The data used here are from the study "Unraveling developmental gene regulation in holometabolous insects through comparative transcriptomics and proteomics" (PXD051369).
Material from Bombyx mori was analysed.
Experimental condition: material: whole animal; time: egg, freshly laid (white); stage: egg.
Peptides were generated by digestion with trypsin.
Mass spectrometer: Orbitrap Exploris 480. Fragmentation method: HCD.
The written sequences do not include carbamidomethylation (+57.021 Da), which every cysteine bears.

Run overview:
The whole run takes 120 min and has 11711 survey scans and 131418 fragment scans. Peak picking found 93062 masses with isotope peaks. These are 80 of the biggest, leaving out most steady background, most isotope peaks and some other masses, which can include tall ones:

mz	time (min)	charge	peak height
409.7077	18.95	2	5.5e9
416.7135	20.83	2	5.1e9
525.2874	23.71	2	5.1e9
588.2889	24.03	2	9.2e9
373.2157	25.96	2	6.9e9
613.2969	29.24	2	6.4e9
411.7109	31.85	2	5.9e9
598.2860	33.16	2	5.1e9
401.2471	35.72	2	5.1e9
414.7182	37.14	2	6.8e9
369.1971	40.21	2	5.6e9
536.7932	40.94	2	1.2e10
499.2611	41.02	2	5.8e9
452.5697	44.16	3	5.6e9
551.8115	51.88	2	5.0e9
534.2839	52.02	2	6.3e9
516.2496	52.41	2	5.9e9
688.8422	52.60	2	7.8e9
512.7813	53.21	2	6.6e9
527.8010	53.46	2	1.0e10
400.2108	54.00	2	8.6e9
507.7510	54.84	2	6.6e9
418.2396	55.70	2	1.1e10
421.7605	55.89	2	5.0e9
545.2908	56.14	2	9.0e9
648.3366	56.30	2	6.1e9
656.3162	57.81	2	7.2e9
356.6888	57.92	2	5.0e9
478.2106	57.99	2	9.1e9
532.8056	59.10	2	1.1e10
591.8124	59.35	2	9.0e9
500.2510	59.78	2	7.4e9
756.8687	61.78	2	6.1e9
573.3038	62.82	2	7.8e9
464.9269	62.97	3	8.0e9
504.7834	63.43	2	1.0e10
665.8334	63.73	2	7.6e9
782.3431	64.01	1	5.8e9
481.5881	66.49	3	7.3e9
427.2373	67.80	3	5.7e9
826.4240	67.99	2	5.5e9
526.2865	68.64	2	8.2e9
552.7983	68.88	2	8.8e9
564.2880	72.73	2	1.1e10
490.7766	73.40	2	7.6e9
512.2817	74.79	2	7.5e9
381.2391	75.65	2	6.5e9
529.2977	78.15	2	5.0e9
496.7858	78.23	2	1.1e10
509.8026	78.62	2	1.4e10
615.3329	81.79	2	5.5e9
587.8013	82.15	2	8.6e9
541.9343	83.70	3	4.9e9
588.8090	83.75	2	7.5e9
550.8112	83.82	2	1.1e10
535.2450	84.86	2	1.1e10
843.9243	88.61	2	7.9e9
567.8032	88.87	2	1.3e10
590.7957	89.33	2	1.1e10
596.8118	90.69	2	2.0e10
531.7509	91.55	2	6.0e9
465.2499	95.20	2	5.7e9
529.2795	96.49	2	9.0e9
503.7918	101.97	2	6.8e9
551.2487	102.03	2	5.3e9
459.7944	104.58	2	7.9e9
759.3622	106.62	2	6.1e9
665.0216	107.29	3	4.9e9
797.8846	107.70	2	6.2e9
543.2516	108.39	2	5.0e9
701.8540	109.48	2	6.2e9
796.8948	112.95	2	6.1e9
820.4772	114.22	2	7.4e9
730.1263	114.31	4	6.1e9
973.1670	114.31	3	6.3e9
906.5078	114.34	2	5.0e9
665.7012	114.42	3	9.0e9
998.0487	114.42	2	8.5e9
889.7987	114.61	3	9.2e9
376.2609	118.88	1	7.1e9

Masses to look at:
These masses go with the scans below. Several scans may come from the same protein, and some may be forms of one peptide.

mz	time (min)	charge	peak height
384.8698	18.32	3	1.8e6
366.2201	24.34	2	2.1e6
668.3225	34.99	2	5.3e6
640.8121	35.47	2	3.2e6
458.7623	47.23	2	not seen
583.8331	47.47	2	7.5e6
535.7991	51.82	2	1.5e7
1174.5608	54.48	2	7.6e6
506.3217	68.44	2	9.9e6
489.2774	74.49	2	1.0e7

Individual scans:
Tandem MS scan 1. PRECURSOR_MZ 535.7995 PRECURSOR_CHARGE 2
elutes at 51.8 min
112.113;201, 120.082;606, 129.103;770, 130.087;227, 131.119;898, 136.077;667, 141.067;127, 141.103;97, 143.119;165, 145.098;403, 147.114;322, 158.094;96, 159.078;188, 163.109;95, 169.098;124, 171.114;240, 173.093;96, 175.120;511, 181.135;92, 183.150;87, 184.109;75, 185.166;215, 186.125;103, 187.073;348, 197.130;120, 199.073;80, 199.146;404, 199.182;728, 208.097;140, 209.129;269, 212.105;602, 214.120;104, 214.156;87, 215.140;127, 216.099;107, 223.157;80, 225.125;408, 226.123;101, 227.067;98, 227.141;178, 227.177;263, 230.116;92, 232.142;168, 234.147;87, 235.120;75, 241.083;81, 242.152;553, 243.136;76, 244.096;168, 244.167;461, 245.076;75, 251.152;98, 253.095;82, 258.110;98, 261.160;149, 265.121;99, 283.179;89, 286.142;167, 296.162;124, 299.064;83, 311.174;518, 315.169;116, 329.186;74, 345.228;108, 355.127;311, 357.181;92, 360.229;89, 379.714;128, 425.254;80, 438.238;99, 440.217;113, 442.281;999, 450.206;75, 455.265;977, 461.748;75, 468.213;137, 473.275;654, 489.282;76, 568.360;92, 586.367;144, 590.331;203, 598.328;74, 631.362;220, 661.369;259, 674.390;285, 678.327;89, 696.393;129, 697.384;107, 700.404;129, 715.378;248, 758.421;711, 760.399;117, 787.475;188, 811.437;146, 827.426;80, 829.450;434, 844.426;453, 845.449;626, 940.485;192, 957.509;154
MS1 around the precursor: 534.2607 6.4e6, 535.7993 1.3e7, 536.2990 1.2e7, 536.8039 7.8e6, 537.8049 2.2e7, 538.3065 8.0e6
Interpreted peaks:
m/z 175.120: y1
m/z 345.228: y3
m/z 442.281: y4
m/z 715.378: y7
m/z 844.426: y8
m/z 957.509: y9
m/z 227.177: b2
m/z 158.094: y1-NH3
m/z 425.254: y4-NH3
m/z 940.485: y9-NH3
m/z 199.182: a2
First choice: LLESADPAVR
Match confidence: fairly high
Could also be: none
From: TOG domain-containing protein (A0A8R2C6M2)

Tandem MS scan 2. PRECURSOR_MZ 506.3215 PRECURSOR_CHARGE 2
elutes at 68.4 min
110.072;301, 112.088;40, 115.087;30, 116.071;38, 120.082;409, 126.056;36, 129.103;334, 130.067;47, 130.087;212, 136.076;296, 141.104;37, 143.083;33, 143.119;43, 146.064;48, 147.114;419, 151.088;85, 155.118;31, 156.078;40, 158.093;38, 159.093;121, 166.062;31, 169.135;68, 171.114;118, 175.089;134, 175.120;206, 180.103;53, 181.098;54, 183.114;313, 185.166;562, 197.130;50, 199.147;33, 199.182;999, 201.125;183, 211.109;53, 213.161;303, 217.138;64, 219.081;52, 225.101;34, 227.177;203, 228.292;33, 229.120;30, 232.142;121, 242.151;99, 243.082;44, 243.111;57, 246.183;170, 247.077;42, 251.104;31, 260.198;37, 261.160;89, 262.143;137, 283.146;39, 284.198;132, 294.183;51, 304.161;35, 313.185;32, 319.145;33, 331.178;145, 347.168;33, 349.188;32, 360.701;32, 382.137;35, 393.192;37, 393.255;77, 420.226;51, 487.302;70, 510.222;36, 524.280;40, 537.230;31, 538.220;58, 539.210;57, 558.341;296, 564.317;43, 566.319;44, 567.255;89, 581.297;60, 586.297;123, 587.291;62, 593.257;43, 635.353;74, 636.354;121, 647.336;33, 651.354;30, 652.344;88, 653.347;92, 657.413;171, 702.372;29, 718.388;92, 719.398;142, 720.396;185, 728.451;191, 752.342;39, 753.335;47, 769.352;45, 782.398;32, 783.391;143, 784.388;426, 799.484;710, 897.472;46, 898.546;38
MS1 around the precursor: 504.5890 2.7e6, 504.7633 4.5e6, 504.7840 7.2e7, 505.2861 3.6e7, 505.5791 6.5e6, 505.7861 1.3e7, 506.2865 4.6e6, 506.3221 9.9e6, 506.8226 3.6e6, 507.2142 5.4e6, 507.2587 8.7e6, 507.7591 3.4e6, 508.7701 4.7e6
Interpreted peaks:
m/z 175.120: y1
m/z 487.302: y4
m/z 558.341: y5
m/z 657.413: y6
m/z 728.451: y7
m/z 799.484: y8
m/z 898.546: y9
m/z 213.161: b2
m/z 284.198: b3
m/z 158.093: y1-NH3
m/z 185.166: a2
m/z 242.151: int VAA
m/z 112.088: immonium R-NH3
First choice: LVAAVAAQLR
Match confidence: fairly high
Could also be: none
From: TOG domain-containing protein (A0A8R2C6M2)

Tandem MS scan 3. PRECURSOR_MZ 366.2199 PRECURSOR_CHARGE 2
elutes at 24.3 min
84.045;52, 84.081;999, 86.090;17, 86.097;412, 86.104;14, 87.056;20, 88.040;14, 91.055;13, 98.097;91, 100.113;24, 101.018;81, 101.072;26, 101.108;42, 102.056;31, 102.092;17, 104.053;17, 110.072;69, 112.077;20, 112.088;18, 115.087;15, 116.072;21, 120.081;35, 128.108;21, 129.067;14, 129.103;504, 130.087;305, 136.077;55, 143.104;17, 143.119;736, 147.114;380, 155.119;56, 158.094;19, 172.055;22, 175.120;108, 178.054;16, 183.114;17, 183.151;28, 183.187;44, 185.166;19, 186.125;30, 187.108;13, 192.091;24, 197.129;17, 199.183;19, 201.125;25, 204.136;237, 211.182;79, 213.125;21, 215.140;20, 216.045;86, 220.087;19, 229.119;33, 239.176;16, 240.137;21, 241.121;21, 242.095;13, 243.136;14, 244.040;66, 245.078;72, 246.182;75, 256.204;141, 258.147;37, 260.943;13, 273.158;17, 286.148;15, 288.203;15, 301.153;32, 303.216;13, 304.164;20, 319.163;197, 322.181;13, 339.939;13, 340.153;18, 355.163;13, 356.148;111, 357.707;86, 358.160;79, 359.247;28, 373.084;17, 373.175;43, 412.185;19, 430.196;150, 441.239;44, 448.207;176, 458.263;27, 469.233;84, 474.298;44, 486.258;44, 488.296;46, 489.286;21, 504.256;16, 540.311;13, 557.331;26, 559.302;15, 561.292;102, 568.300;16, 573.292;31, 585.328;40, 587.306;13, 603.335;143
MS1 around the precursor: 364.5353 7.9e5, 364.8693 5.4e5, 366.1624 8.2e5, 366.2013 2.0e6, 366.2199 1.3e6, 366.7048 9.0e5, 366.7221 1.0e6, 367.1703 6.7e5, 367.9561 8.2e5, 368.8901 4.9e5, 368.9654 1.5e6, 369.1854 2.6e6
Interpreted peaks:
m/z 147.114: y1
m/z 474.298: y4
m/z 201.125: b2
m/z 258.147: b3
m/z 373.175: b4
m/z 585.328: b6
m/z 129.103: y1-H2O
m/z 130.087: y1-NH3
m/z 183.114: b2-H2O
m/z 240.137: b3-H2O
m/z 355.163: b4-H2O
m/z 557.331: a6
m/z 357.707: parent-NH3(2+)
m/z 84.081: immonium K-NH3
m/z 86.097: immonium L/I
m/z 88.040: immonium D
m/z 101.108: immonium K
First choice: SIGDVLK
Match confidence: medium
Could also be: none
From: Beta-alanine-activating enzyme (A0A8R2ARB1), if the peptide is right

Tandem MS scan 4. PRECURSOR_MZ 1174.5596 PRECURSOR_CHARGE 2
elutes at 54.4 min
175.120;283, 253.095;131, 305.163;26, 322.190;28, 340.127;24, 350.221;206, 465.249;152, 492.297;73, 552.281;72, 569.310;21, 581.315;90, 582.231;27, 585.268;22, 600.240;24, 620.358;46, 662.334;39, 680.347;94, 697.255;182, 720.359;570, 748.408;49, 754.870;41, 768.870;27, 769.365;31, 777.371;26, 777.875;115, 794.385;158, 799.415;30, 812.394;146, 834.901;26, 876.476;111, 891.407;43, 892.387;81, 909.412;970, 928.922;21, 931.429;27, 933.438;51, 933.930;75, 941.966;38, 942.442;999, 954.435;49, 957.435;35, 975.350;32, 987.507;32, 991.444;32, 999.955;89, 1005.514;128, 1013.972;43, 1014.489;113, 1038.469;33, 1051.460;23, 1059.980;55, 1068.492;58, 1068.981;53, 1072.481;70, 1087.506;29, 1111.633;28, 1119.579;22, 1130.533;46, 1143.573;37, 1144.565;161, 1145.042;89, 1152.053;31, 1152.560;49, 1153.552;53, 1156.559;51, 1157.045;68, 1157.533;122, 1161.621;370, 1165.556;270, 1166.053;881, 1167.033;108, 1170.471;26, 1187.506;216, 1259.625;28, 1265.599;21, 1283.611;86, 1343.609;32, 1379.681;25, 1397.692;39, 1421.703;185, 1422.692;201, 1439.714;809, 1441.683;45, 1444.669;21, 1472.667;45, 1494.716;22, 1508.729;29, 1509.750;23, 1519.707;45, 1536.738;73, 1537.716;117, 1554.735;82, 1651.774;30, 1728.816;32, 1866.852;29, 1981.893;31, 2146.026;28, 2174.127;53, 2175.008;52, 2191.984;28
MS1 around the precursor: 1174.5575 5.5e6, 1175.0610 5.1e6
Interpreted peaks: none
First choice: unknown

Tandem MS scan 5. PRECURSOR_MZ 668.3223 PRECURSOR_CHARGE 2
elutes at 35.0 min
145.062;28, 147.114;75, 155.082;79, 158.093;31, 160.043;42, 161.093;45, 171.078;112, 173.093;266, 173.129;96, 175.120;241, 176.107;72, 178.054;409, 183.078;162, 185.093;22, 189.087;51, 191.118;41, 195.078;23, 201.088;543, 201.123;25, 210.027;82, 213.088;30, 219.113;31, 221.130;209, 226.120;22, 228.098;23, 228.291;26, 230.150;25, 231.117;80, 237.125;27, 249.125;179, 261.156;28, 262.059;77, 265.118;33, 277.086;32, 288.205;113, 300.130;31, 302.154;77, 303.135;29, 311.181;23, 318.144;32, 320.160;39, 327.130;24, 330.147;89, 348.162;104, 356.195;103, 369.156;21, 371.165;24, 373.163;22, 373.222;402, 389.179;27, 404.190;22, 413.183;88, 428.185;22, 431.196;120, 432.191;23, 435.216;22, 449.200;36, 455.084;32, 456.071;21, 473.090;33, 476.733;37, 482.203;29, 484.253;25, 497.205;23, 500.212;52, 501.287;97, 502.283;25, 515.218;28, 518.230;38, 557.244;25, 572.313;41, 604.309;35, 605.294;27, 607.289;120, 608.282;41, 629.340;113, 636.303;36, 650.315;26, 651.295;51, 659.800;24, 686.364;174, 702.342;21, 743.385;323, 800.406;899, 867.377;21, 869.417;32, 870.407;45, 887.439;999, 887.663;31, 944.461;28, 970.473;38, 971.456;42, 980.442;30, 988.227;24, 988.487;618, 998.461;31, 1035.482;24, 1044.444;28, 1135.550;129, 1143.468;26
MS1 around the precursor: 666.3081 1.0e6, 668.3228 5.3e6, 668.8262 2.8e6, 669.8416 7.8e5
Interpreted peaks:
m/z 175.120: y1
m/z 373.222: y3
m/z 572.313: y5
m/z 629.340: y6
m/z 686.364: y7
m/z 743.385: y8
m/z 800.406: y9
m/z 887.439: y10
m/z 988.487: y11
m/z 1135.550: y12
m/z 201.088: b2
m/z 348.162: b3
m/z 158.093: y1-NH3
m/z 356.195: y3-NH3
m/z 484.253: y4-NH3
m/z 870.407: y10-NH3
m/z 435.216: y10-H2O(2+)
m/z 970.473: y11-H2O
m/z 971.456: y11-NH3
m/z 183.078: b2-H2O
m/z 330.147: b3-H2O
m/z 431.196: b4-H2O
m/z 518.230: b5-H2O
m/z 173.093: a2
m/z 320.160: a3
m/z 145.062: int SG
m/z 161.093: int TS-CO
m/z 171.078: int TS-H2O
m/z 189.087: int TS
m/z 191.118: int AF-CO
m/z 219.113: int AF
m/z 221.130: int FT-CO
m/z 226.120: int QP
m/z 249.125: int FT
First choice: EAFTSGGGGAQPTR
Match confidence: high
Could also be: none
From: TOG domain-containing protein (A0A8R2C6M2)

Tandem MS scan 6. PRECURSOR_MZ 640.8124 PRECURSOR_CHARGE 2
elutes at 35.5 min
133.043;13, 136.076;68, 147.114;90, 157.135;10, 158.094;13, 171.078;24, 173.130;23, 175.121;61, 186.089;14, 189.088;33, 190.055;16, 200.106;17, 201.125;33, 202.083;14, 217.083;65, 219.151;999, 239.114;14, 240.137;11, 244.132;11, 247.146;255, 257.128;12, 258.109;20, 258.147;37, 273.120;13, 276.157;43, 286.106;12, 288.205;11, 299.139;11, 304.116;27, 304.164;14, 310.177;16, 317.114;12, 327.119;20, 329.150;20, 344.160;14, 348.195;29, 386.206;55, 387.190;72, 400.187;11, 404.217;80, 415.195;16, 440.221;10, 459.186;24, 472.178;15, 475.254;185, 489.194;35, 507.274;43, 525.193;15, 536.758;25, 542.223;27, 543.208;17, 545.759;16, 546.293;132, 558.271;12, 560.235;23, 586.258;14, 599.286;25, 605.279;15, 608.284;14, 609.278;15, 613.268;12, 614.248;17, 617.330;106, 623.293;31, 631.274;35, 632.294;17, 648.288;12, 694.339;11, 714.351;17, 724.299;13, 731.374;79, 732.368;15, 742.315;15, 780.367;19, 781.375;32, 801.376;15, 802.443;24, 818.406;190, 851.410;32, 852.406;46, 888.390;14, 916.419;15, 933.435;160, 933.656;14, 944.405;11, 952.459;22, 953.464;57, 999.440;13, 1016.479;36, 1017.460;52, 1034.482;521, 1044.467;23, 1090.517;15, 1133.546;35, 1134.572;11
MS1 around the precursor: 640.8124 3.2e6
Interpreted peaks:
m/z 147.114: y1
m/z 276.157: y2
m/z 404.217: y3
m/z 475.254: y4
m/z 546.293: y5
m/z 617.330: y6
m/z 731.374: y7
m/z 818.406: y8
m/z 933.435: y9
m/z 1034.482: y10
m/z 1133.546: y11
m/z 247.146: b2
m/z 348.195: b3
m/z 258.147: y2-H2O
m/z 386.206: y3-H2O
m/z 387.190: y3-NH3
m/z 714.351: y7-NH3
m/z 801.376: y8-NH3
m/z 1016.479: y10-H2O
m/z 1017.460: y10-NH3
m/z 558.271: y11-H2O(2+)
m/z 219.151: a2
m/z 158.094: int NA-CO
m/z 173.130: int VT-CO
m/z 186.089: int NA
m/z 189.088: int TD-CO
m/z 200.106: int AQ
m/z 201.125: int VT
m/z 202.083: int SN
m/z 217.083: int TD
m/z 257.128: int NAA
m/z 258.109: int QE
m/z 273.120: int SNA
m/z 286.106: int TDS-H2O
m/z 304.116: int TDS
m/z 317.114: int DSN
m/z 329.150: int AQE
m/z 344.160: int SNAA
m/z 400.187: int AAQE
First choice: FVTDSNAAAQEK
Match confidence: high
Could also be: none
From: TOG domain-containing protein (A0A8R2C6M2)

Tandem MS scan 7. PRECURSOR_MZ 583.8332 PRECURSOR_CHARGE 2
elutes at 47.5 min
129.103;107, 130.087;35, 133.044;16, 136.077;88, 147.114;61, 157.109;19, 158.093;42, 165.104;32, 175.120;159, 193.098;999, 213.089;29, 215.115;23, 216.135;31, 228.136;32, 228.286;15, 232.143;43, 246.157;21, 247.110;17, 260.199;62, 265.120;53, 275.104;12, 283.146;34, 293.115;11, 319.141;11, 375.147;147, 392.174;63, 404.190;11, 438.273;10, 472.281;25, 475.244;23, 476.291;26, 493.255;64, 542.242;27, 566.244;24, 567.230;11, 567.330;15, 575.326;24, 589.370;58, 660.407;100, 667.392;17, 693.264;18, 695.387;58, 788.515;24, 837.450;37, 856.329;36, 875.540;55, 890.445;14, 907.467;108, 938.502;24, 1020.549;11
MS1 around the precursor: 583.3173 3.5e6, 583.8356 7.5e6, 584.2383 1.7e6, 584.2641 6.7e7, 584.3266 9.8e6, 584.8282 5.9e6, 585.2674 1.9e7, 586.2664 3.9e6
Interpreted peaks:
m/z 147.114: y1
m/z 260.199: y2
m/z 472.281: y4
m/z 567.330: b5
m/z 695.387: b6
m/z 907.467: b8
m/z 1020.549: b9
m/z 129.103: y1-H2O
m/z 130.087: y1-NH3
m/z 890.445: b8-NH3
m/z 667.392: a6
m/z 575.326: parent-NH3(2+)
First choice: RPELAQPDLK
Match confidence: fairly high
Could also be: none
From: TOG domain-containing protein (A0A8R2C6M2)

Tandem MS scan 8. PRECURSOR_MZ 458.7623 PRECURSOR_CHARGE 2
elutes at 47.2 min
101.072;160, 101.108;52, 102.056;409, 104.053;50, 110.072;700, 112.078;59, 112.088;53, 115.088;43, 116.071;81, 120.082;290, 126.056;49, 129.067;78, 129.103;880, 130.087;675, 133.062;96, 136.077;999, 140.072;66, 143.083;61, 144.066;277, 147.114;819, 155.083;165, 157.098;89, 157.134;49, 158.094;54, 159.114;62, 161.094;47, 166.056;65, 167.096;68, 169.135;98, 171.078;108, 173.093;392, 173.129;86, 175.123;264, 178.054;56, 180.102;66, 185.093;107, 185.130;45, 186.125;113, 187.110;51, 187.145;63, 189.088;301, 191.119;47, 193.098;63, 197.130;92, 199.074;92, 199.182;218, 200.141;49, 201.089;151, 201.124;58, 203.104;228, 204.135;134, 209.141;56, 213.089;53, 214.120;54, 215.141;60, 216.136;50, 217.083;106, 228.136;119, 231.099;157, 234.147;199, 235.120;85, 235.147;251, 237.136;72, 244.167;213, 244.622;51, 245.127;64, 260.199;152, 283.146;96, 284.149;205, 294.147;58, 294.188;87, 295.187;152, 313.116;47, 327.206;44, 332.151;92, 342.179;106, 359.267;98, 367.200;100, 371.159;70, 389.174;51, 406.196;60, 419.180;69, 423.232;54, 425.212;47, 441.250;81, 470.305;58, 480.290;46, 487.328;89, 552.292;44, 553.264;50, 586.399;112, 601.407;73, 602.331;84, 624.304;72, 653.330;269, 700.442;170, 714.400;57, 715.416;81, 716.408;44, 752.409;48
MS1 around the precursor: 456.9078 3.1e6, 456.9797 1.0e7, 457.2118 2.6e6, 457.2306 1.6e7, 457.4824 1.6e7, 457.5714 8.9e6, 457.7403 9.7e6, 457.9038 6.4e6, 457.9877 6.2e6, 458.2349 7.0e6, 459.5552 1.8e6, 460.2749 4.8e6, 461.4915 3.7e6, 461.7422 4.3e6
Interpreted peaks:
m/z 147.114: y1
m/z 260.199: y2
m/z 359.267: y3
m/z 487.328: y4
m/z 244.167: y4(2+)
m/z 586.399: y5
m/z 700.442: y6
m/z 217.083: b2
m/z 129.103: y1-H2O
m/z 130.087: y1-NH3
m/z 470.305: y4-NH3
m/z 199.074: b2-H2O
m/z 313.116: b3-H2O
m/z 189.088: a2
m/z 327.206: int VQV
m/z 342.179: int NVQ
m/z 441.250: int NVQV
m/z 101.072: immonium Q
m/z 101.108: immonium K
First choice: DTNVQVLK
Match confidence: fairly high
Could also be: none
From: TOG domain-containing protein (A0A8R2C6M2)

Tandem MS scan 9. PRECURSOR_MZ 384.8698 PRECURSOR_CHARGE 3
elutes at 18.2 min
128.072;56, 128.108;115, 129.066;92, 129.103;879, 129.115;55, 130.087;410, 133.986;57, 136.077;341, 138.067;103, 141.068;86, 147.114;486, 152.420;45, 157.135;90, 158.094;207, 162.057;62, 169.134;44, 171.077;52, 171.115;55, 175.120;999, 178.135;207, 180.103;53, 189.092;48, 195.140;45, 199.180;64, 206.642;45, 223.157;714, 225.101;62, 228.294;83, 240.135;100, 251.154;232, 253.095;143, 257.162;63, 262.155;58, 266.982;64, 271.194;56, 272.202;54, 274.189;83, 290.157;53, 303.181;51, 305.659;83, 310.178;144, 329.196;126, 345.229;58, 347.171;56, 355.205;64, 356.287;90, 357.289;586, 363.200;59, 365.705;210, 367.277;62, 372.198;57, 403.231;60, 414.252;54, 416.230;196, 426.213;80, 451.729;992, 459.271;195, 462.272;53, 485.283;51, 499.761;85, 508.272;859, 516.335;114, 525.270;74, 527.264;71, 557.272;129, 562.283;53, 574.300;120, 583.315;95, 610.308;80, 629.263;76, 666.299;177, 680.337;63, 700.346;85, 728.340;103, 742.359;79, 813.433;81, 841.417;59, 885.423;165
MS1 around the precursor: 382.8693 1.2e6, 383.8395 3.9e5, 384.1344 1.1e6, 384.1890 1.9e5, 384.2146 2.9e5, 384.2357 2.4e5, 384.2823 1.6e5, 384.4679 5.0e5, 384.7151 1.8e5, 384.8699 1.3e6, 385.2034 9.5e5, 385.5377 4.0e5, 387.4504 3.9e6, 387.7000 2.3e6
Interpreted peaks:
m/z 175.120: y1
m/z 274.189: y2
m/z 345.229: y3
m/z 459.271: y4
m/z 574.300: y5
m/z 365.705: y6(2+)
m/z 451.729: y8(2+)
m/z 508.272: y9(2+)
m/z 251.154: b2
m/z 290.157: b5(2+)
m/z 158.094: y1-NH3
m/z 257.162: y2-NH3
m/z 557.272: y5-NH3
m/z 885.423: y8-NH3
m/z 499.761: y9-NH3(2+)
m/z 562.283: b5-NH3
m/z 223.157: a2
m/z 171.115: int IG
m/z 129.115: immonium R
First choice: HIGDRDNAVR
Match confidence: high
Could also be: none
From: TOG domain-containing protein (A0A8R2C6M2)

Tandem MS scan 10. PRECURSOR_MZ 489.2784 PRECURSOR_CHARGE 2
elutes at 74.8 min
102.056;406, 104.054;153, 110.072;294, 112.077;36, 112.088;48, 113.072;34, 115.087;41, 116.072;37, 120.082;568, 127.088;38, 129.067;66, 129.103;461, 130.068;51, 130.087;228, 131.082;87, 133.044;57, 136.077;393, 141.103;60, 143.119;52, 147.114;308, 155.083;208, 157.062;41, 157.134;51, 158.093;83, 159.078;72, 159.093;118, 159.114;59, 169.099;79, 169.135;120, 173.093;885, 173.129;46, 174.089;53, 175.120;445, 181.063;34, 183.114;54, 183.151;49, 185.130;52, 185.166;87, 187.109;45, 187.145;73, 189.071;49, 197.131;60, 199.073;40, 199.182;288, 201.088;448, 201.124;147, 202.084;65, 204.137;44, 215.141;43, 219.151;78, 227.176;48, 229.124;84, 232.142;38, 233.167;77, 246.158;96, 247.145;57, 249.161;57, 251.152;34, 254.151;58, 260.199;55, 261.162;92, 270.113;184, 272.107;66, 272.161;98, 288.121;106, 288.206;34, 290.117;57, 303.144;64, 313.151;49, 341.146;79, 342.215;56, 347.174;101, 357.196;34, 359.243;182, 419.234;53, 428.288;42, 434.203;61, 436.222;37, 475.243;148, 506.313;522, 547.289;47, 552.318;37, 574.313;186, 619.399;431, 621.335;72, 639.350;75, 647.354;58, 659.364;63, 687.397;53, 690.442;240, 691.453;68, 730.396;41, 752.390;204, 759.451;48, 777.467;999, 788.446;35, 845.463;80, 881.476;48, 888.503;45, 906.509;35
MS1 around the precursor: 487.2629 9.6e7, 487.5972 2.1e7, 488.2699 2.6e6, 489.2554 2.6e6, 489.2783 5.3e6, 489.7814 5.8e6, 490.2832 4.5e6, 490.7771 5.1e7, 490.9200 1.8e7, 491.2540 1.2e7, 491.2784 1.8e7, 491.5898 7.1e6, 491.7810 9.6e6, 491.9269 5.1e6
Interpreted peaks:
m/z 175.120: y1
m/z 246.158: y2
m/z 359.243: y3
m/z 506.313: y4
m/z 619.399: y5
m/z 690.442: y6
m/z 777.467: y7
m/z 906.509: y8
m/z 201.088: b2
m/z 288.121: b3
m/z 158.093: y1-NH3
m/z 342.215: y3-NH3
m/z 759.451: y7-H2O
m/z 888.503: y8-H2O
m/z 270.113: b3-H2O
m/z 341.146: b4-H2O
m/z 173.093: a2
m/z 131.082: int SA-CO
m/z 157.134: int AL-CO
m/z 159.078: int SA
m/z 185.130: int AL
m/z 233.167: int LF-CO
m/z 254.151: int SAL-H2O
m/z 261.162: int LF
m/z 272.161: int SAL
m/z 419.234: int SALF
m/z 102.056: immonium E
m/z 112.088: immonium R-NH3
m/z 120.082: immonium F
First choice: AESALFLAR
Match confidence: high
Could also be: none
From: TOG domain-containing protein (A0A8R2C6M2)

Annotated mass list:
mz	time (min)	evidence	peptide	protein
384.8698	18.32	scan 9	HIGDRDNAVR	TOG domain-containing protein (A0A8R2C6M2)
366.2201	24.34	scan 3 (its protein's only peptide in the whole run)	SIGDVLK (uncertain)	Beta-alanine-activating enzyme (A0A8R2ARB1), if the peptide is right (rests on one peptide)
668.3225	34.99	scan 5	EAFTSGGGGAQPTR	TOG domain-containing protein (A0A8R2C6M2)
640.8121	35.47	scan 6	FVTDSNAAAQEK	TOG domain-containing protein (A0A8R2C6M2)
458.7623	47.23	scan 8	DTNVQVLK	TOG domain-containing protein (A0A8R2C6M2)
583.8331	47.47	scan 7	RPELAQPDLK	TOG domain-containing protein (A0A8R2C6M2)
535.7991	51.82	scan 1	LLESADPAVR	TOG domain-containing protein (A0A8R2C6M2)
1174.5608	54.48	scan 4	unlabelled	-
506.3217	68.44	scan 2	LVAAVAAQLR	TOG domain-containing protein (A0A8R2C6M2)
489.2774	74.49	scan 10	AESALFLAR	TOG domain-containing protein (A0A8R2C6M2)

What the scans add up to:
- Scans 1, 2, 5, 6, 7, 8, 9 and 10: 8 peptides of TOG domain-containing protein (A0A8R2C6M2). These scans cover residues 61-72, 221-234, 421-429, 454-463, 635-642, 1345-1354, 1489-1498 and 1586-1595 of its 2018 residues.